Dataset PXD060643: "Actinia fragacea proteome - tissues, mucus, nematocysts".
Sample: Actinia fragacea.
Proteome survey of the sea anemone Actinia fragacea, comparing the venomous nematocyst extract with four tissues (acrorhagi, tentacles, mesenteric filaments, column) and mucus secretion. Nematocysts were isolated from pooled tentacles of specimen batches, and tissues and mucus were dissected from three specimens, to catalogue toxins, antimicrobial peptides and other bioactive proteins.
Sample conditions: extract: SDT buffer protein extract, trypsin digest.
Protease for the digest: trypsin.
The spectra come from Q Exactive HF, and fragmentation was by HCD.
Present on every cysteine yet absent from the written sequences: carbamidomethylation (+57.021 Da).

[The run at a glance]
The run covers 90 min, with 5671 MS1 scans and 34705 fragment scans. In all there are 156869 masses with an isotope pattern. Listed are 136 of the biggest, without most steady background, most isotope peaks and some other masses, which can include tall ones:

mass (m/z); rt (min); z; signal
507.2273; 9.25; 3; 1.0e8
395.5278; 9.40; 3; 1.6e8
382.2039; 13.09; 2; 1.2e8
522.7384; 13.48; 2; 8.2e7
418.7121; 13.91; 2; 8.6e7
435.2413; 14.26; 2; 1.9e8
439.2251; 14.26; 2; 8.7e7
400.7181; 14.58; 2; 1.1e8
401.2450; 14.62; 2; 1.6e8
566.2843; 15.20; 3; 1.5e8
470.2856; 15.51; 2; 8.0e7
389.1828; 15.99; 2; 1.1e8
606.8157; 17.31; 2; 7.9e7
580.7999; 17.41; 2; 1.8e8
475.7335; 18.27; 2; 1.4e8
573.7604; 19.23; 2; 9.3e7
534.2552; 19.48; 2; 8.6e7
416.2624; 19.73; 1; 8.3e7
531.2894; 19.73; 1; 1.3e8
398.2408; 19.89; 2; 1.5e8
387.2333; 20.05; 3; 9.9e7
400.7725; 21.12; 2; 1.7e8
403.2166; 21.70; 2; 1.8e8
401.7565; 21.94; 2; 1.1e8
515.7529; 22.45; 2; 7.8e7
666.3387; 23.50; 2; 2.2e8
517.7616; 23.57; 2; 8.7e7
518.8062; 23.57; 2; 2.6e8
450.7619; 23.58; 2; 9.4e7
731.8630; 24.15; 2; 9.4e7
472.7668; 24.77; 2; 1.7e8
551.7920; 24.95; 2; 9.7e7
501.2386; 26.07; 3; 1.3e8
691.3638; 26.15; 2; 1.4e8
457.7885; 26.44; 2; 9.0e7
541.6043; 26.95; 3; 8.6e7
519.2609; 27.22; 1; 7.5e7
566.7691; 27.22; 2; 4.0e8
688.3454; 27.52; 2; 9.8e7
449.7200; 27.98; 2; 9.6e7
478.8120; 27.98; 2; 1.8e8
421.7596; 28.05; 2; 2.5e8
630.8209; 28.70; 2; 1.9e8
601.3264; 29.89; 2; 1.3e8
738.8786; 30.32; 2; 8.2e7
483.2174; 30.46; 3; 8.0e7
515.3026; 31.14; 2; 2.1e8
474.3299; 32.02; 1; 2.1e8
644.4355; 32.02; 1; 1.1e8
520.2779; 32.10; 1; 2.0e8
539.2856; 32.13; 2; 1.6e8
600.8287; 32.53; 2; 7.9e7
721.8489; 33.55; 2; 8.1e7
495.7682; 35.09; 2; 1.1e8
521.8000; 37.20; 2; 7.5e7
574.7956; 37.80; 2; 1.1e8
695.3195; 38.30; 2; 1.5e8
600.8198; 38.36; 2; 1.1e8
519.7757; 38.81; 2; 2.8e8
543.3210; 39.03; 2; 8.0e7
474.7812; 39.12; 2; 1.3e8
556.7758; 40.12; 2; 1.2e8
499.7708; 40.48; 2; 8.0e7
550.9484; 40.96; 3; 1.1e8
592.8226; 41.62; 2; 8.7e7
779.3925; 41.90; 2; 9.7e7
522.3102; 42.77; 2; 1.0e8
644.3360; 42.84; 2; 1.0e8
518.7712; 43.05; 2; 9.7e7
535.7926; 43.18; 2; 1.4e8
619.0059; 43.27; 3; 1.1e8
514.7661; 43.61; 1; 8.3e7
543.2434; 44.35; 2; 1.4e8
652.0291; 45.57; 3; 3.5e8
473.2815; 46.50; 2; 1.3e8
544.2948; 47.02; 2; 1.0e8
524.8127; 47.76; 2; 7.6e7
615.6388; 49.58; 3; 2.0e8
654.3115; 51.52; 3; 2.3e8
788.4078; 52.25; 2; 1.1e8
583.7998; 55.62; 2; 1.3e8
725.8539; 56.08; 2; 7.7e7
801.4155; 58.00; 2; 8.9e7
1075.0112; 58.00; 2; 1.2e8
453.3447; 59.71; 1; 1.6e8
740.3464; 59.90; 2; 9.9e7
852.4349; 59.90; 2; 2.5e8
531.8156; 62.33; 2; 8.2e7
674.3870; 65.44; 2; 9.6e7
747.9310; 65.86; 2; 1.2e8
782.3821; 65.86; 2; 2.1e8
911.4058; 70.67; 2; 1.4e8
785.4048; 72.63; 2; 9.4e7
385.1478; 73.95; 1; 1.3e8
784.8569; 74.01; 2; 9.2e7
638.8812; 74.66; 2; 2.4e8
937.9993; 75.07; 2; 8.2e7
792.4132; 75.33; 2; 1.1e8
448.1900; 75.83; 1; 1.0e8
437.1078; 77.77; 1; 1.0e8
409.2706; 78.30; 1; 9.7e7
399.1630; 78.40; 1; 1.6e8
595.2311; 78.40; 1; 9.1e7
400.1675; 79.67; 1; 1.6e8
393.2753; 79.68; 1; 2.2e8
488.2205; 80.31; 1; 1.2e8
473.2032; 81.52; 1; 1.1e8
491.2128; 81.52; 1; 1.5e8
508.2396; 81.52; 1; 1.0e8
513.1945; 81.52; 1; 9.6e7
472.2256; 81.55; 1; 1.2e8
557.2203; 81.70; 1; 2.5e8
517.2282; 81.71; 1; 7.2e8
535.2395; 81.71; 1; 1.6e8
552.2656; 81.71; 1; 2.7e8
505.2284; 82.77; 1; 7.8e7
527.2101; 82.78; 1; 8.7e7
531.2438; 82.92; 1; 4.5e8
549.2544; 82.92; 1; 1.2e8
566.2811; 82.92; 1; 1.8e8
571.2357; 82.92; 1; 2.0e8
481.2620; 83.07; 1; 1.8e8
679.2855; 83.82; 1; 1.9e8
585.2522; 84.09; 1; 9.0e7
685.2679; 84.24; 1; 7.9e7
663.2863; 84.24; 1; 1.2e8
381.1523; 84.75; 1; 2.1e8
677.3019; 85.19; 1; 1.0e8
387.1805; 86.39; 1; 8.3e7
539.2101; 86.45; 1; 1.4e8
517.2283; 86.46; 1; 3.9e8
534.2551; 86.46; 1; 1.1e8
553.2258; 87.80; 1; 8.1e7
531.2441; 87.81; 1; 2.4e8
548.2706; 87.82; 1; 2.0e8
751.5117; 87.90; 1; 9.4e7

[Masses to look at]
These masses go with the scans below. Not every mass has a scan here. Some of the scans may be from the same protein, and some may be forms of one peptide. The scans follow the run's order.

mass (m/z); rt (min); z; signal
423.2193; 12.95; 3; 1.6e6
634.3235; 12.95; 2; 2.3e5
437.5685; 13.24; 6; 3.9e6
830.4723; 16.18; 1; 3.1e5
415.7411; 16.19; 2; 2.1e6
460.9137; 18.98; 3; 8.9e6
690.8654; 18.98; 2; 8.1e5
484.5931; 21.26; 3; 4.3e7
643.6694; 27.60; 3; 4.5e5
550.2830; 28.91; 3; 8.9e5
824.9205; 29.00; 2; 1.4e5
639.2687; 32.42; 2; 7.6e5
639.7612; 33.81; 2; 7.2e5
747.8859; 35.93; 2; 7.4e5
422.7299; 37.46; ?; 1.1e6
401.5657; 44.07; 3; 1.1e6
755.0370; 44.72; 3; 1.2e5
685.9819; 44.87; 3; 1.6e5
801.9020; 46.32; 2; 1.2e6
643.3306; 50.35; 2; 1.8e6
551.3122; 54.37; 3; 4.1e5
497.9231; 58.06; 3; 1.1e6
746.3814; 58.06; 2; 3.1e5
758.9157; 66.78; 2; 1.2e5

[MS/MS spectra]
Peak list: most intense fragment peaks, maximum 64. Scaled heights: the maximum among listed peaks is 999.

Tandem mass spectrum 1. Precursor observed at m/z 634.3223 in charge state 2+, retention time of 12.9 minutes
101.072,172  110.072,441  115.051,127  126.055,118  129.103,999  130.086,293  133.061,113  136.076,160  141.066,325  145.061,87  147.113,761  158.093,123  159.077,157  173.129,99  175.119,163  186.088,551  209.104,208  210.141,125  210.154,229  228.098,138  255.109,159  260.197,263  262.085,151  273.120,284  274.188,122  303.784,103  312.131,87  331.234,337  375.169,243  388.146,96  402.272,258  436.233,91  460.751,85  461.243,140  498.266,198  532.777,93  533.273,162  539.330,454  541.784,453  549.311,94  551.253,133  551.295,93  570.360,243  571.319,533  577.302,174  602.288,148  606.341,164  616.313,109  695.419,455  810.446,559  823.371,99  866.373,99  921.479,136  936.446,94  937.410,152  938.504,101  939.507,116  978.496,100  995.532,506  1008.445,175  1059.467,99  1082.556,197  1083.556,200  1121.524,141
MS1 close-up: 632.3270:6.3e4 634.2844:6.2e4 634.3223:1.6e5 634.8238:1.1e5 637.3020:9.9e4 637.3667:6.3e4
Putative IDs:
1. GGASGQDGVHAALK | 99%
Source protein: Transgelin (LOC116290234, A0A6P8HBT5, Actinia tenebrosa)
What each peak is:
y1-H2O	129.103
y1	147.113
y8	810.446
b3	186.088
y10	995.532
y7	695.419
y5	539.330
y11++	541.784
imm(H)	110.072
y3	331.234
internal-AS-H2O	141.066
y1-NH3	130.086
b4	273.120
y2	260.197
y4	402.272
internal-HA	209.104
y11 M+1	1083.556
y10++	498.266
y11	1082.556
b12	1008.445
y12++	577.302
imm(Q)	101.072
y11-NH3++	533.273
b4-H2O	255.109
internal-AS	159.077
b11	937.410
b13	1121.524
y9-NH3++	461.243
y9-NH3	921.479
b2	115.051
a3	158.093
y9 M+1	939.507
y9	938.504
y10-NH3	978.496
b10	866.373
internal-SGQD	388.146
y11-H2O++	532.777
b5-H2O	312.131
internal-SG	145.061
y9-H2O++	460.751

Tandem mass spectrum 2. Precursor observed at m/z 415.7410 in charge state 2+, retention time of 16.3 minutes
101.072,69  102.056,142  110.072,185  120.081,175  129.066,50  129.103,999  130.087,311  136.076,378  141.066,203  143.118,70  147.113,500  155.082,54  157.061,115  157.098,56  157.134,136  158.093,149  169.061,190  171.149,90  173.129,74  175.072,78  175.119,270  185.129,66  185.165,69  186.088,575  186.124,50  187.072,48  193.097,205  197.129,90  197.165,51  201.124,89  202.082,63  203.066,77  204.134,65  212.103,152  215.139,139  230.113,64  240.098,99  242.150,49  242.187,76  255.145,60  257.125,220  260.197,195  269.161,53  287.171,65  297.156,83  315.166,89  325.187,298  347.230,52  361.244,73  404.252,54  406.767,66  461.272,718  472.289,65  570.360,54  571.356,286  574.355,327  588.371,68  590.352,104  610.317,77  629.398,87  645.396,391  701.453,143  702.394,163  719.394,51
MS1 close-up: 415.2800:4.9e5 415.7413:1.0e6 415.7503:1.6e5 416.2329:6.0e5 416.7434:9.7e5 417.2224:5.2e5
Putative IDs:
1. ANALGGSIK | 99%
Source protein: Transgelin (LOC116290234, A0A6P8HBT5, Actinia tenebrosa)
What each peak is:
y1-H2O	129.103
y5	461.272
b2	186.088
y1	147.113
y7	645.396
y6	574.355
y1-NH3	130.087
b3	257.125
y2	260.197
b2-NH3	169.061
a2	158.093
b3-NH3	240.098
internal-LGGS	315.166
y2-H2O	242.187
internal-GGS	202.082
y4	404.252
y3	347.230
internal-ALG	242.150

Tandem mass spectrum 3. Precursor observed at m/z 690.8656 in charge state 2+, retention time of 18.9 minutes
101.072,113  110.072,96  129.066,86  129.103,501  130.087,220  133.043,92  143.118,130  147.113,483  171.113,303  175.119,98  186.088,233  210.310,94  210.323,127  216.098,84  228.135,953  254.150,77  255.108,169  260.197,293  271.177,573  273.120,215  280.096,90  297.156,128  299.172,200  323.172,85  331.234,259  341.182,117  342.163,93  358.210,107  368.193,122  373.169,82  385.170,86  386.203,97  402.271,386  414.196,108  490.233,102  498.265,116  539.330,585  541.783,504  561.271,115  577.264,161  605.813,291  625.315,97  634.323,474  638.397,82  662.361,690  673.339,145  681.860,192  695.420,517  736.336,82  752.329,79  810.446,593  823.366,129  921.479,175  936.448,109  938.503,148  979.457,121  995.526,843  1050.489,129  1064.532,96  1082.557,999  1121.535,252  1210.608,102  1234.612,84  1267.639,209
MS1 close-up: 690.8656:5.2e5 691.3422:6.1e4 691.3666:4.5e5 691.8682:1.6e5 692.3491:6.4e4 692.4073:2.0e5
Against scan 1, this peptide measures about 113.09 Da heavier. Shared peaks include scan 1's y5, y7, y8, y9, y10, y10++, y11 and y11++. Shifted by that mass: scan 1's b2 to 228.135 (b3 here), b3 to 299.172 (b4 here), b4 to 386.203 (b5 here), b10 to 979.457 (b11 here), b11 to 1050.489 (b12 here).
Putative IDs:
1. LGGASGQDGVHAALK | 99%
Source protein: Transgelin (LOC116290234, A0A6P8HBT5, Actinia tenebrosa)
What each peak is:
y11	1082.557
b3	228.135
y10	995.526
y8	810.446
y5	539.330
a4	271.177
y7	695.420
y11++	541.783
y1-H2O	129.103
y1	147.113
y14++	634.323
y4	402.271
b2	171.113
y2	260.197
y13++	605.813
y3	331.234
b13	1121.535
internal-GQ	186.088
y1-NH3	130.087
internal-SGQ	273.120
y14	1267.639
b4	299.172
parent-H2O++	681.860
y9-NH3	921.479
internal-SGQ-H2O	255.108
y9	938.503
a2	143.118
b12	1050.489
b5-H2O	368.193
b11	979.457
y10++	498.265
b13++	561.271
imm(Q)	101.072
a5	358.210
y13	1210.608
b11++	490.233
b5	386.203
y14-H2O++	625.315
imm(H)	110.072
internal-GA	129.066
b14	1234.612
internal-GAS	216.098
y6	638.397

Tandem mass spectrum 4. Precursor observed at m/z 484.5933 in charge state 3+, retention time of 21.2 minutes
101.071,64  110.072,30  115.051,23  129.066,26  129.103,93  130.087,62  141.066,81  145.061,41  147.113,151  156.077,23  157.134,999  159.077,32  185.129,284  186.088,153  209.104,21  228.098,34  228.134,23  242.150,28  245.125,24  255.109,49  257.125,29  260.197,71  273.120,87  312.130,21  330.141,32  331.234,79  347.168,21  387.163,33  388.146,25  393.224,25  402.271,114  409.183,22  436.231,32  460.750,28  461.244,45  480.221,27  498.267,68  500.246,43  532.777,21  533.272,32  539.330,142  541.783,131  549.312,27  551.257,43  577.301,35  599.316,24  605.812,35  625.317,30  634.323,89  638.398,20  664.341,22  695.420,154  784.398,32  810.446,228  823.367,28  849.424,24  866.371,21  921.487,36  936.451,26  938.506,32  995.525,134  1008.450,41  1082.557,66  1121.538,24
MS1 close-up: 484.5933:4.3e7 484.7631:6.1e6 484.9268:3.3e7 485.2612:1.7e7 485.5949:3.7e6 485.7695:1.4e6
Against scan 3, this peptide measures about 71.04 Da heavier. Recurring here: that scan's y8, y9, y10, y10++, y11, y11++, y13++ and y14++. Shifted by that mass: scan 3's b2 to 242.150 (b3 here), b12 to 1121.538 (b13 here).
Putative IDs:
1. ALGGASGQDGVHAALK | 99%
Source protein: Transgelin (LOC116290234, A0A6P8HBT5, Actinia tenebrosa)
What each peak is:
a2	157.134
b2	185.129
y8	810.446
y7	695.420
internal-GQ	186.088
y1	147.113
y5	539.330
y10	995.525
y11++	541.783
y4	402.271
y1-H2O	129.103
y14++	634.323
internal-SGQ	273.120
internal-AS-H2O	141.066
y3	331.234
y2	260.197
y10++	498.267
y11	1082.557
imm(Q)	101.071
y1-NH3	130.087
internal-SGQ-H2O	255.109
y9-NH3++	461.244
internal-SG	145.061
y9-NH3	921.487
y13++	605.812
y12++	577.301
internal-AS	159.077
y11-NH3++	533.272
y9	938.506
y14-H2O++	625.317
imm(H)	110.072
b3	242.150
y9-H2O++	460.750
internal-GA	129.066
internal-HAAL	393.224
internal-SGQD	388.146
b13	1121.538
internal-GG	115.051
internal-LGG	228.134
internal-DGVH	409.183
y11-H2O++	532.777
internal-HA	209.104
y6	638.398
Looks chimeric with: IAGQVLGSSH/2 at m/z 484.76, with y1 156.077, y3 330.141, y4 387.163, y5 500.246, y6 599.316, y8 784.398

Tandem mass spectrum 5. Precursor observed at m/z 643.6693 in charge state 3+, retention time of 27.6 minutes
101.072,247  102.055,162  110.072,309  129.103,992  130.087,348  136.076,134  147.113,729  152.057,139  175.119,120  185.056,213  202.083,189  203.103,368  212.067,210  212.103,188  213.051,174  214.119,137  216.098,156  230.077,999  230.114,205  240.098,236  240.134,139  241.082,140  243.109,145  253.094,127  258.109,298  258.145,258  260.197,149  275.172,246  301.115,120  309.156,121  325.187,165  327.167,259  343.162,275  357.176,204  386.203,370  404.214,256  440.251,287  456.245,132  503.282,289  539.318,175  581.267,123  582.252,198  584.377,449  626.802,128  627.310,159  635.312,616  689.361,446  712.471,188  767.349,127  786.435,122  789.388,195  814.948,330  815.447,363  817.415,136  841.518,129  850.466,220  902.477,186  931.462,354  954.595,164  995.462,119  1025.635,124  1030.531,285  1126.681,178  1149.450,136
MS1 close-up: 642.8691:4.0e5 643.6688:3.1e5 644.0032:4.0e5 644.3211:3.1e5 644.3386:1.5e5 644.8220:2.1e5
Putative IDs:
1. DNAGSDDKTALEKPNLIK | 99%
Source protein: Probable protein disulfide-isomerase A4 isoform X1 (LOC116305047, A0A6P8IXX3, Actinia tenebrosa)
What each peak is:
b2	230.077
y1-H2O	129.103
y1	147.113
y5	584.377
y15++ M+1	815.447
y1-NH3	130.087
y15++	814.948
y16++	850.466
b2-H2O	212.067
a2	202.083
y6	712.471
y10	1126.681
b2-NH3	213.051
internal-PNL	325.187
y8	954.595
imm(E)	102.055
internal-AGS	216.098
y2	260.197
internal-NAG	243.109
y7	841.518
y9	1025.635
y14++	786.435
b3	301.115

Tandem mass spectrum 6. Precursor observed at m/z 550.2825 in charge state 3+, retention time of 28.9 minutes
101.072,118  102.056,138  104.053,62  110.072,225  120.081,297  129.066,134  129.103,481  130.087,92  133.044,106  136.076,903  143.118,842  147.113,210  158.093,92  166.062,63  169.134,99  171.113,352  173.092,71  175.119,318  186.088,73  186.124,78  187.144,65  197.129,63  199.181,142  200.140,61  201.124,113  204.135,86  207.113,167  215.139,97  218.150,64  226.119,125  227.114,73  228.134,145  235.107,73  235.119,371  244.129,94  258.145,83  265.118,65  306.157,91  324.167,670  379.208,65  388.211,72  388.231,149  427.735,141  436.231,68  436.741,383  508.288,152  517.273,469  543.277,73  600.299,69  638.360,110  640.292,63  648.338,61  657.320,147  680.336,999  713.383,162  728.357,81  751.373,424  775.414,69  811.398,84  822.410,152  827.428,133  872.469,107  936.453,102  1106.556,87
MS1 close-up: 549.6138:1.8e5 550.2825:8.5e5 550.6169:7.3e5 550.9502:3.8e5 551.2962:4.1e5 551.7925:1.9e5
Putative IDs:
1. AVDKEGLNAAYENVR | 99%
Source protein: Coactosin-like protein (LOC116289870, A0A6P8HC14, Actinia tenebrosa)
What each peak is:
y5	680.336
imm(Y)	136.076
a2	143.118
y4	517.273
y6	751.373
b2	171.113
y1	175.119
internal-AY-CO	207.113
b7	713.383
y7	822.410
y3	388.231
internal-LN	228.134
imm(E)	102.056
b8	827.428
y8	936.453
internal-DK	244.129
y1-NH3	158.093
y10	1106.556
a3	258.145
b5	543.277
internal-NA	186.088
internal-AY	235.107
b6	600.299
internal-LN-CO	200.140

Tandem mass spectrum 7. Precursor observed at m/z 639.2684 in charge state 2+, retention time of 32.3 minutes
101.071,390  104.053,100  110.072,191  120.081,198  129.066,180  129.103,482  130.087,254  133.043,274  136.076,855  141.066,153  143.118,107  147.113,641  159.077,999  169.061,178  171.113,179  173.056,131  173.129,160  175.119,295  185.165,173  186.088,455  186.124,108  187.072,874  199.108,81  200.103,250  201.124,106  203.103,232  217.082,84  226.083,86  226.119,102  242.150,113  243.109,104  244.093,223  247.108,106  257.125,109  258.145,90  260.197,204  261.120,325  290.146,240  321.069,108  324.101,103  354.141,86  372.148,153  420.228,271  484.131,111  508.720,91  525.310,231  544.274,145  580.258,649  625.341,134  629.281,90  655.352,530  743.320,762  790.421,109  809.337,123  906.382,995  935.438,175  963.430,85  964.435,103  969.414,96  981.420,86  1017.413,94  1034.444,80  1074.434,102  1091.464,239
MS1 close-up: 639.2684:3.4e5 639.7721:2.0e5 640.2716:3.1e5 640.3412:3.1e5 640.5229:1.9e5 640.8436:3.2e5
Putative IDs:
1. DAGQYYCCIK | 99%
Source protein: Uncharacterized protein LOC116290776 (LOC116290776, A0A6P8HM64, Actinia tenebrosa)
What each peak is:
a2	159.077
y6	906.382
b2	187.072
imm(Y)	136.076
y5	743.320
y4	580.258
y1	147.113
y1-H2O	129.103
internal-GQ	186.088
imm(Q)	101.071
imm(C(cam))	133.043
y3	420.228
y1-NH3	130.087
y8	1091.464
b3	244.093
y2	260.197
internal-AG	129.066
b2-H2O	169.061
b4	372.148
internal-YCC	484.131
internal-AGQ	257.125
internal-CC	321.069
internal-YC	324.101
y8-NH3	1074.434
y7-NH3	1017.413
b4-H2O	354.141
b3-H2O	226.083
y7	1034.444

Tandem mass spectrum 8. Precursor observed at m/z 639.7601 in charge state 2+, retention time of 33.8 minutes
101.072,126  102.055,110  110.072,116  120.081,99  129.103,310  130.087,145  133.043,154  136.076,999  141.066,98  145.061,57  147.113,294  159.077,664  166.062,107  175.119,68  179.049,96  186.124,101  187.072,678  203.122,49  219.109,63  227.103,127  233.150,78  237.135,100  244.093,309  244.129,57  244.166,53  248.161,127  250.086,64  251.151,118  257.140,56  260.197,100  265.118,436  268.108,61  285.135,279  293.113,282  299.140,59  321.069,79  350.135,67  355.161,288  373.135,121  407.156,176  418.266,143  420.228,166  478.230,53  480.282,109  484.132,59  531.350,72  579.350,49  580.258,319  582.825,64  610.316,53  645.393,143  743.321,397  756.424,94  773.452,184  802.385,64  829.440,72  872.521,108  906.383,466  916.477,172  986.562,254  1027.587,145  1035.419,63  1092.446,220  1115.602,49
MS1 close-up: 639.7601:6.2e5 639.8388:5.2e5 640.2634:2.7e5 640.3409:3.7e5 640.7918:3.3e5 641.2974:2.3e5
Compared with scan 7, this peptide measures about 0.98 Da heavier. Recurring here: that scan's b2, b3, y1, y2, y3, y4, y5 and y6. Moved by the same mass: scan 7's b4 to 373.135, y7 to 1035.419, y8 to 1092.446.
Putative IDs:
1. DAGQ(deam)YYCCIK | 99%
Source protein: Uncharacterized protein LOC116290776 (LOC116290776, A0A6P8HM64, Actinia tenebrosa)
What each peak is:
imm(Y)	136.076
b2	187.072
a2	159.077
y6	906.383
internal-Q(deam)Y-CO	265.118
y5	743.321
y4	580.258
y1-H2O	129.103
b3	244.093
y1	147.113
internal-Q(deam)Y	293.113
y8	1092.446
y3	420.228
imm(C(cam))	133.043
y1-NH3	130.087
b4	373.135
y2	260.197
internal-CC	321.069
internal-GQ(deam)Y	350.135
y7	1035.419
internal-YCC	484.132

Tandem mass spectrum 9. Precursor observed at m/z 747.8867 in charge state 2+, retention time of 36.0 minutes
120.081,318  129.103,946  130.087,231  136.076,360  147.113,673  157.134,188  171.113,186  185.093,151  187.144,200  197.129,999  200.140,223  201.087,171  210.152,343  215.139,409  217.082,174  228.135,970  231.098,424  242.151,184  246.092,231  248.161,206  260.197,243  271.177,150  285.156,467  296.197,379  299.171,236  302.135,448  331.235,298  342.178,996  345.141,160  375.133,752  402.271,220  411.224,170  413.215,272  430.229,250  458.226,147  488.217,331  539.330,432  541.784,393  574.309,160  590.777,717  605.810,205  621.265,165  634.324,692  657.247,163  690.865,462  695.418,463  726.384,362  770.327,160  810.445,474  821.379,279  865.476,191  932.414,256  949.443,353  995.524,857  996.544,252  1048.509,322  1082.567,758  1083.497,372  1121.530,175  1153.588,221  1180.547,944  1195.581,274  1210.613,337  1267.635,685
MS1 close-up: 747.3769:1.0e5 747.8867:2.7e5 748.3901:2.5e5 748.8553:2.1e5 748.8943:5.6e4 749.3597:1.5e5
Relative to scan 4, this peptide measures about 43.00 Da heavier. The peaks in common include scan 4's y5, y7, y8, y10, y11, y11++, y13++ and y14++. Shifted by that mass: that scan's b2 to 228.135, b3 to 285.156.
Putative IDs:
1. (carb)-ALGGASGQDGVHAALK | 90%
Source protein: Transgelin (LOC116290234, A0A6P8HBT5, Actinia tenebrosa)
What each peak is:
b4	342.178
b2	228.135
y1-H2O	129.103
y10	995.524
y11	1082.567
y14++	634.324
y14	1267.635
y1	147.113
y8	810.445
b3	285.156
y7	695.418
y15++	690.865
y5	539.330
y11++	541.784
y13	1210.613
y3	331.235
b5	413.215
y2	260.197
internal-LGGA	299.171
y1-NH3	130.087
a2	200.140
y12	1153.588
y4	402.271
y13++	605.810
internal-LG	171.113

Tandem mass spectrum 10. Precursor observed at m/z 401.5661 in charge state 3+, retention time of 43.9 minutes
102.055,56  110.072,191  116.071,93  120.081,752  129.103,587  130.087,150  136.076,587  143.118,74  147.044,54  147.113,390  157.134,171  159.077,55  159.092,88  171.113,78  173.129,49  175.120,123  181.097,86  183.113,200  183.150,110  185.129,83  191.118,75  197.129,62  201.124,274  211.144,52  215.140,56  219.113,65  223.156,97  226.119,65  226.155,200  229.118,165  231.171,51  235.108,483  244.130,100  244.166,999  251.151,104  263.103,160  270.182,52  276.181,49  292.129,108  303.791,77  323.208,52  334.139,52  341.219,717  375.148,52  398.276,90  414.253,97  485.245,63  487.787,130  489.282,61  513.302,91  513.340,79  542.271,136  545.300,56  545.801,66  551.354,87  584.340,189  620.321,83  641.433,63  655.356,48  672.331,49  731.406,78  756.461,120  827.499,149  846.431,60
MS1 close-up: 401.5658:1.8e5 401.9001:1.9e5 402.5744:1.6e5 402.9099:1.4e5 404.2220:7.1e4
Putative IDs:
1. LDFADKLGVPK | 99%
Source protein: Transgelin (LOC116290234, A0A6P8HBT5, Actinia tenebrosa)
What each peak is:
y2	244.166
imm(F)	120.081
y1-H2O	129.103
y1	147.113
a2	201.124
y2-H2O	226.155
b2	229.118
y1-NH3	130.087
y8	827.499
y9++	487.787
y7	756.461
y8++	414.253
internal-KLGV	398.276
y5	513.340
y10++ M+1	545.801
y6	641.433
y10++	545.300
internal-DFA	334.139
internal-LGV	270.182
b6-H2O	672.331

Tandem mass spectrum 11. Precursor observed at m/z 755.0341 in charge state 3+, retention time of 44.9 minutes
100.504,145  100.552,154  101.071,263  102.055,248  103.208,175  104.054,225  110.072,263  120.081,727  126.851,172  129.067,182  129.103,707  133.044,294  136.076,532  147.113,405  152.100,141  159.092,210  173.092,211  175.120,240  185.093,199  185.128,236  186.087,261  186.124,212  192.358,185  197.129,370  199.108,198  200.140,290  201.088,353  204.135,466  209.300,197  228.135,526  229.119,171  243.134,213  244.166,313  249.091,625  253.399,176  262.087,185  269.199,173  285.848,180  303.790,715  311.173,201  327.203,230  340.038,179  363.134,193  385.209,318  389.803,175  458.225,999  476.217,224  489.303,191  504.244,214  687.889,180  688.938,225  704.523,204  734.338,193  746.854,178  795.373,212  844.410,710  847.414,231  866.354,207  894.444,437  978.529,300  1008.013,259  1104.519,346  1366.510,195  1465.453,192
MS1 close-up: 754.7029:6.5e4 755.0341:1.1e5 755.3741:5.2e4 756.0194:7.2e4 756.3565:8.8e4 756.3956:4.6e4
Putative IDs:
1. M(ox)TNLVVQEN(deam)IEQLDKDGDGK | 50%
2. M(ox)TNLVVQ(deam)ENIEQLDKDGDGK | 30%
3. none of these | 20%
The site of the modification is ambiguous.
Source protein: Reticulocalbin-3 (LOC116295890, A0A6P8HTJ0, Actinia tenebrosa)
What each peak is, assuming the first:
y1-H2O	129.103
b2	249.091
y2	204.135
y16++	894.444
y1	147.113
y10	1104.519
imm(Q)	101.071
y18++	1008.013
imm(E)	102.055
y8	847.414
internal-NLV	327.203
imm(M)	104.054
b4	476.217
y2-H2O	186.124
y14++	795.373
b2-CH4SO	185.093
y7	734.338
b3	363.134

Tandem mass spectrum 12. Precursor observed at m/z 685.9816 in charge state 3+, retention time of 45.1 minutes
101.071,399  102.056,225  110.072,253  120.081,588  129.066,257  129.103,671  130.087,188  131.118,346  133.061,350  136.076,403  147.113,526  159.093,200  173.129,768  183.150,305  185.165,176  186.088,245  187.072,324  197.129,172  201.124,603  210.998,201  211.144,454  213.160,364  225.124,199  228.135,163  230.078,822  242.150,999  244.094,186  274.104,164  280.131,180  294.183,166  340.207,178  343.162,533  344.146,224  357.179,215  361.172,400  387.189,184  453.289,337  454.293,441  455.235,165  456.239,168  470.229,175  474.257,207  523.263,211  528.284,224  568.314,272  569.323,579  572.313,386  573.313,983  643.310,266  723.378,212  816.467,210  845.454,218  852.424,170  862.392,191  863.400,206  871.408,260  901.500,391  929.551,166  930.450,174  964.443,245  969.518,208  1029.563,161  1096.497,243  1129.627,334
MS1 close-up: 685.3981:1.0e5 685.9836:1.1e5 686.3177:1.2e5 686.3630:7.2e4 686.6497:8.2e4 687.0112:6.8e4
Putative IDs:
1. GAGESEGIMKDEESLNSFR | 90%
Source protein: Reticulocalbin-3 (LOC116295890, A0A6P8HTJ0, Actinia tenebrosa)
What each peak is:
imm(F)	120.081
a2	101.071
y15++	871.408
b2	129.066
y17++	964.443
b3	186.088
y9	1096.497
imm(E)	102.056
y6	723.378
y4	523.263
y7	852.424

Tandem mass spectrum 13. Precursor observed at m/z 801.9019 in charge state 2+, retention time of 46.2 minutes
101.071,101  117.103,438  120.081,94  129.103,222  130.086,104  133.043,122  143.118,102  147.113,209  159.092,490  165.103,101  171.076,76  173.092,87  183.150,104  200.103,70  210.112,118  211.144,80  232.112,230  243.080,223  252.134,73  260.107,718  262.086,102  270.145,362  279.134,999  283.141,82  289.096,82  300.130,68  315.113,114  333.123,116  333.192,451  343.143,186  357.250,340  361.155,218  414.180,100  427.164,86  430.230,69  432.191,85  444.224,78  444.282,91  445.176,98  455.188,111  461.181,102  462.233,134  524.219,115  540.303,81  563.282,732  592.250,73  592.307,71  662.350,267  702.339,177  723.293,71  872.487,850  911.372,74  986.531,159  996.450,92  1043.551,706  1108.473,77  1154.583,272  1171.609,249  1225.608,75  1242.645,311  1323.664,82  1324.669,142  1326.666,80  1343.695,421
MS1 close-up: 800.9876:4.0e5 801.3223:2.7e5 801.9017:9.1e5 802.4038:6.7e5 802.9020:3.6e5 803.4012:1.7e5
Putative IDs:
1. VCTAQGNPLVTEWK | 99%
Source protein: Uncharacterized protein LOC116290776 (LOC116290776, A0A6P8HM64, Actinia tenebrosa)
What each peak is:
y7	872.487
y4	563.282
b2	260.107
y9	1043.551
imm(W)	159.092
y2	333.192
y12	1343.695
y11	1242.645
y10-NH3	1154.583
y5	662.350
y10	1171.609
a2	232.112
y1-H2O	129.103
b3	361.155
y1	147.113
b3-H2O	343.143
y8	986.531
y3	462.233
imm(C(cam))	133.043
internal-CTA	333.123
internal-CTA-H2O	315.113
internal-PL-CO	183.150
y1-NH3	130.086
internal-CTAQ	461.181
internal-CT	262.086
imm(Q)	101.071
b4-H2O	414.180
internal-TA	173.092
b4	432.191
internal-PLVTE	540.303
internal-PL	211.144
y12-NH3	1326.666
y3-H2O	444.224
internal-AQ	200.103
internal-QGN	300.130

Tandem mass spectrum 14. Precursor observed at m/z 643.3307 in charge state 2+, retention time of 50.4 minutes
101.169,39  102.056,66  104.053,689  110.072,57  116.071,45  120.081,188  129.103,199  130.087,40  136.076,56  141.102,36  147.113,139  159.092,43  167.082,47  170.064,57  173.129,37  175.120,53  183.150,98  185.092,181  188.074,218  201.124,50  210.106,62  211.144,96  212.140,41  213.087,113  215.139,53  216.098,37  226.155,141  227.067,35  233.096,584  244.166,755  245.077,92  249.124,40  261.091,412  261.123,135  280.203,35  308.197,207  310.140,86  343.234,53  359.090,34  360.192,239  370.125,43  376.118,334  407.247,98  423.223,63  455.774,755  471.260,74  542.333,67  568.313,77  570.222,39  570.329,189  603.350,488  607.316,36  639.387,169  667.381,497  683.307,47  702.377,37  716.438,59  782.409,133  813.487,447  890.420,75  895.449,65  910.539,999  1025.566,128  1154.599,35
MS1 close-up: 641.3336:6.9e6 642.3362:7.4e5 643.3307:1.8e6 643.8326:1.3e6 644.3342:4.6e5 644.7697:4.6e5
Putative IDs:
1. MEDPPLPYVPK | 99%
Source protein: Probable protein disulfide-isomerase A4 isoform X1 (LOC116305047, A0A6P8IXX3, Actinia tenebrosa)
What each peak is:
y8	910.539
y8++	455.774
y2	244.166
imm(M)	104.053
a2	233.096
internal-PPLPYV	667.381
y5	603.350
y7	813.487
b2	261.091
b3	376.118
internal-PYV	360.192
internal-PPL	308.197
y1-H2O	129.103
internal-PLPYV	570.329
internal-DP-CO	185.092
y2-H2O	226.155
y1	147.113
internal-PY	261.123
y9	1025.566
internal-DP	213.087
y7++	407.247
internal-PL-CO	183.150
internal-PL	211.144
internal-ED	245.077
internal-DPP	310.140
internal-PPLPY	568.313
internal-PLPY	471.260
imm(E)	102.056
internal-DPPL	423.223
y6	716.438
imm(Y)	136.076
y3	343.234
b6	683.307
y1-NH3	130.087
b5	570.222
y10	1154.599
internal-ED-H2O	227.067

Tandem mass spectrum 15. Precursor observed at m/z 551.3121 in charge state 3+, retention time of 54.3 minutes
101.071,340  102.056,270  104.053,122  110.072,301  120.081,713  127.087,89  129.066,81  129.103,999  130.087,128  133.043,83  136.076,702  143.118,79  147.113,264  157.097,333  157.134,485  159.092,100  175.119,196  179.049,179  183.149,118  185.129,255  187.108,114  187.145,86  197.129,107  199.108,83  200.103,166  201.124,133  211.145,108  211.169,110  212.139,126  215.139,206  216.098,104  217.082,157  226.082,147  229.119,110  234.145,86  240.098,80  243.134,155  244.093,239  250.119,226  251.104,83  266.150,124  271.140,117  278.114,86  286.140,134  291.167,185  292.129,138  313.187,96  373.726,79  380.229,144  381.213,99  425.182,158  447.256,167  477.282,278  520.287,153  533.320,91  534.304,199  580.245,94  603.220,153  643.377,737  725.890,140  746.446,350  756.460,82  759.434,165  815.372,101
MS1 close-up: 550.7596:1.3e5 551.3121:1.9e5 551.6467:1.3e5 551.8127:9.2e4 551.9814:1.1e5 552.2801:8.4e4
Putative IDs:
1. LAQALFDHIPVGVGSK | 99%
Source protein: RNA-splicing ligase RtcB homolog (LOC116307330, A0A6P8J0K6, Actinia tenebrosa)
What each peak is:
y1-H2O	129.103
y7	643.377
imm(F)	120.081
a2	157.134
imm(Q)	101.071
imm(H)	110.072
y1	147.113
b2	185.129
y3	291.167
y5	447.256
y14-NH3++	725.890
y1-NH3	130.087
internal-AQA	271.140
y4-NH3++	187.108
b3	313.187
y2	234.145
y8	756.460

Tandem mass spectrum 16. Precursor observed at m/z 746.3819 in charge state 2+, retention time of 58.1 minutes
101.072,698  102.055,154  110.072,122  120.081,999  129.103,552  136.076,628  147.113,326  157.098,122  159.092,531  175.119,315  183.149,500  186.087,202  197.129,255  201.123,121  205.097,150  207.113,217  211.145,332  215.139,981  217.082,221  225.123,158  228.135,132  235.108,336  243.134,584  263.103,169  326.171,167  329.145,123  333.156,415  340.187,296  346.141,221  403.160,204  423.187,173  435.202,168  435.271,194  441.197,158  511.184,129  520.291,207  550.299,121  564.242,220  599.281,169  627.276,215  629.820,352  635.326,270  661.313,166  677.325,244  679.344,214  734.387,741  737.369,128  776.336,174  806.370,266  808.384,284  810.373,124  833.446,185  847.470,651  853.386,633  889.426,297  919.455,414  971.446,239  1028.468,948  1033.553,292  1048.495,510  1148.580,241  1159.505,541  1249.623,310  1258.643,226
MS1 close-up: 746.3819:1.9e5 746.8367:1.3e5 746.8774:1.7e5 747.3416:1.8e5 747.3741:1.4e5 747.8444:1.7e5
Putative IDs:
1. ELTDWIVDNMKK | 99%
Source protein: Reticulocalbin-3 (LOC116295890, A0A6P8HTJ0, Actinia tenebrosa)
What each peak is:
a2	215.139
y6	734.387
y7	847.470
b2	243.134
y1-H2O	129.103
imm(W)	159.092
y1	147.113
y10	1249.623
y8	1033.553
y5	635.326
y9	1148.580
b5-H2O	627.276
y4	520.291
internal-TDW	403.160
b3-H2O	326.171
b2-H2O	225.123
b4-H2O	441.197
a1	102.055
parent-H2O++	737.369
internal-VDN	329.145

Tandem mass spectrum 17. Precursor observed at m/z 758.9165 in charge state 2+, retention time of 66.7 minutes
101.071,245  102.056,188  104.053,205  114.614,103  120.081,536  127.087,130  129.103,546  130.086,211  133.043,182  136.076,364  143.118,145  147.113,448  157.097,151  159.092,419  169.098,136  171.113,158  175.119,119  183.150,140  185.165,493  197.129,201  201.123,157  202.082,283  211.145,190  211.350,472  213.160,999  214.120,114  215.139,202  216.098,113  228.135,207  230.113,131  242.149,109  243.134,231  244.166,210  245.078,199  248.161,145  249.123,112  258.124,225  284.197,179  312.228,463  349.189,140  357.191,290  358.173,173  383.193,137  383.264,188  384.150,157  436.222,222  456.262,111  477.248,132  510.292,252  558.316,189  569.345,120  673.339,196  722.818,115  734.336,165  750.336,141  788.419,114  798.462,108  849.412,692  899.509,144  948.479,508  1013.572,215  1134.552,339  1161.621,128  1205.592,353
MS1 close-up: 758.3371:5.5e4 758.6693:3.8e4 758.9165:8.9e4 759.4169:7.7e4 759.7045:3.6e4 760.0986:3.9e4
Putative IDs:
1. VLVAWVGENLSAMK | 99%
Source protein: Coactosin-like protein (LOC116289870, A0A6P8HC14, Actinia tenebrosa)
What each peak is:
b2	213.160
y8	849.412
y1-H2O	129.103
y9	948.479
a2	185.165
b3	312.228
y1	147.113
imm(W)	159.092
y11	1205.592
y10	1134.552
internal-VAW	357.191
y4	436.222
y1-NH3	130.086
imm(M)	104.053
imm(E)	102.056
b4	383.264
internal-LVA	284.197
y3	349.189
b5	569.345
internal-VAWV	456.262

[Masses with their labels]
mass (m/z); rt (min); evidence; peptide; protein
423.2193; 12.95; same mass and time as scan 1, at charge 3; GGASGQDGVHAALK; Transgelin (A0A6P8HBT5)
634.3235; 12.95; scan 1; GGASGQDGVHAALK; Transgelin (A0A6P8HBT5)
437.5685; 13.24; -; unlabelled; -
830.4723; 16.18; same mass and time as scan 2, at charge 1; ANALGGSIK; Transgelin (A0A6P8HBT5)
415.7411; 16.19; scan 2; ANALGGSIK; Transgelin (A0A6P8HBT5)
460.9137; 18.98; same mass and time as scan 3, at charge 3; LGGASGQDGVHAALK; Transgelin (A0A6P8HBT5)
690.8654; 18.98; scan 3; LGGASGQDGVHAALK; Transgelin (A0A6P8HBT5)
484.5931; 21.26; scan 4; ALGGASGQDGVHAALK; Transgelin (A0A6P8HBT5)
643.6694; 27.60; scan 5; DNAGSDDKTALEKPNLIK; Probable protein disulfide-isomerase A4 isoform X1 (A0A6P8IXX3)
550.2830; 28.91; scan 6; AVDKEGLNAAYENVR; Coactosin-like protein (A0A6P8HC14)
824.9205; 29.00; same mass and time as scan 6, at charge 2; AVDKEGLNAAYENVR; Coactosin-like protein (A0A6P8HC14)
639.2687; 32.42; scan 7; DAGQYYCCIK; Uncharacterized protein LOC116290776 (A0A6P8HM64)
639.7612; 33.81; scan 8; DAGQ(deam)YYCCIK; Uncharacterized protein LOC116290776 (A0A6P8HM64)
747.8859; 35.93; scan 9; (carb)-ALGGASGQDGVHAALK; Transgelin (A0A6P8HBT5)
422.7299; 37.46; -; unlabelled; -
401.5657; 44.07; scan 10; LDFADKLGVPK; Transgelin (A0A6P8HBT5)
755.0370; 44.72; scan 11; M(ox)TNLVVQEN(deam)IEQLDKDGDGK (site uncertain); Reticulocalbin-3 (A0A6P8HTJ0)
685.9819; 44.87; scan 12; GAGESEGIMKDEESLNSFR; Reticulocalbin-3 (A0A6P8HTJ0)
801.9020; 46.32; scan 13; VCTAQGNPLVTEWK; Uncharacterized protein LOC116290776 (A0A6P8HM64)
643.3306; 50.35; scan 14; MEDPPLPYVPK; Probable protein disulfide-isomerase A4 isoform X1 (A0A6P8IXX3)
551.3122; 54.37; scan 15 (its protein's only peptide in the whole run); LAQALFDHIPVGVGSK; RNA-splicing ligase RtcB homolog (A0A6P8J0K6) (rests on one peptide)
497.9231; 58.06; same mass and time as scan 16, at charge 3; ELTDWIVDNMKK; Reticulocalbin-3 (A0A6P8HTJ0)
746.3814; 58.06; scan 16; ELTDWIVDNMKK; Reticulocalbin-3 (A0A6P8HTJ0)
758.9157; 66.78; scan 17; VLVAWVGENLSAMK; Coactosin-like protein (A0A6P8HC14)

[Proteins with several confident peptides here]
- Scans 1, 2, 3, 4, 9 and 10: 5 peptides of Transgelin (LOC116290234, A0A6P8HBT5, Actinia tenebrosa). These scans cover residues 42-57, 66-74 and 92-102 of its 195 residues.
- Scans 5 and 14: 2 peptides of Probable protein disulfide-isomerase A4 isoform X1 (LOC116305047, A0A6P8IXX3, Actinia tenebrosa). These scans cover residues 878-895 and 994-1004 of its 1111 residues.
- Scans 6 and 17: 2 peptides of Coactosin-like protein (LOC116289870, A0A6P8HC14, Actinia tenebrosa). These scans cover residues 3-17 and 77-90 of its 142 residues.
- Scans 7, 8 and 13: 2 peptides of Uncharacterized protein LOC116290776 (LOC116290776, A0A6P8HM64, Actinia tenebrosa). These scans cover residues 442-455 and 501-510 of its 571 residues.
- Scans 11, 12 and 16: 3 peptides of Reticulocalbin-3 (LOC116295890, A0A6P8HTJ0, Actinia tenebrosa). These scans cover residues 96-107, 191-210 and 218-236 of its 318 residues.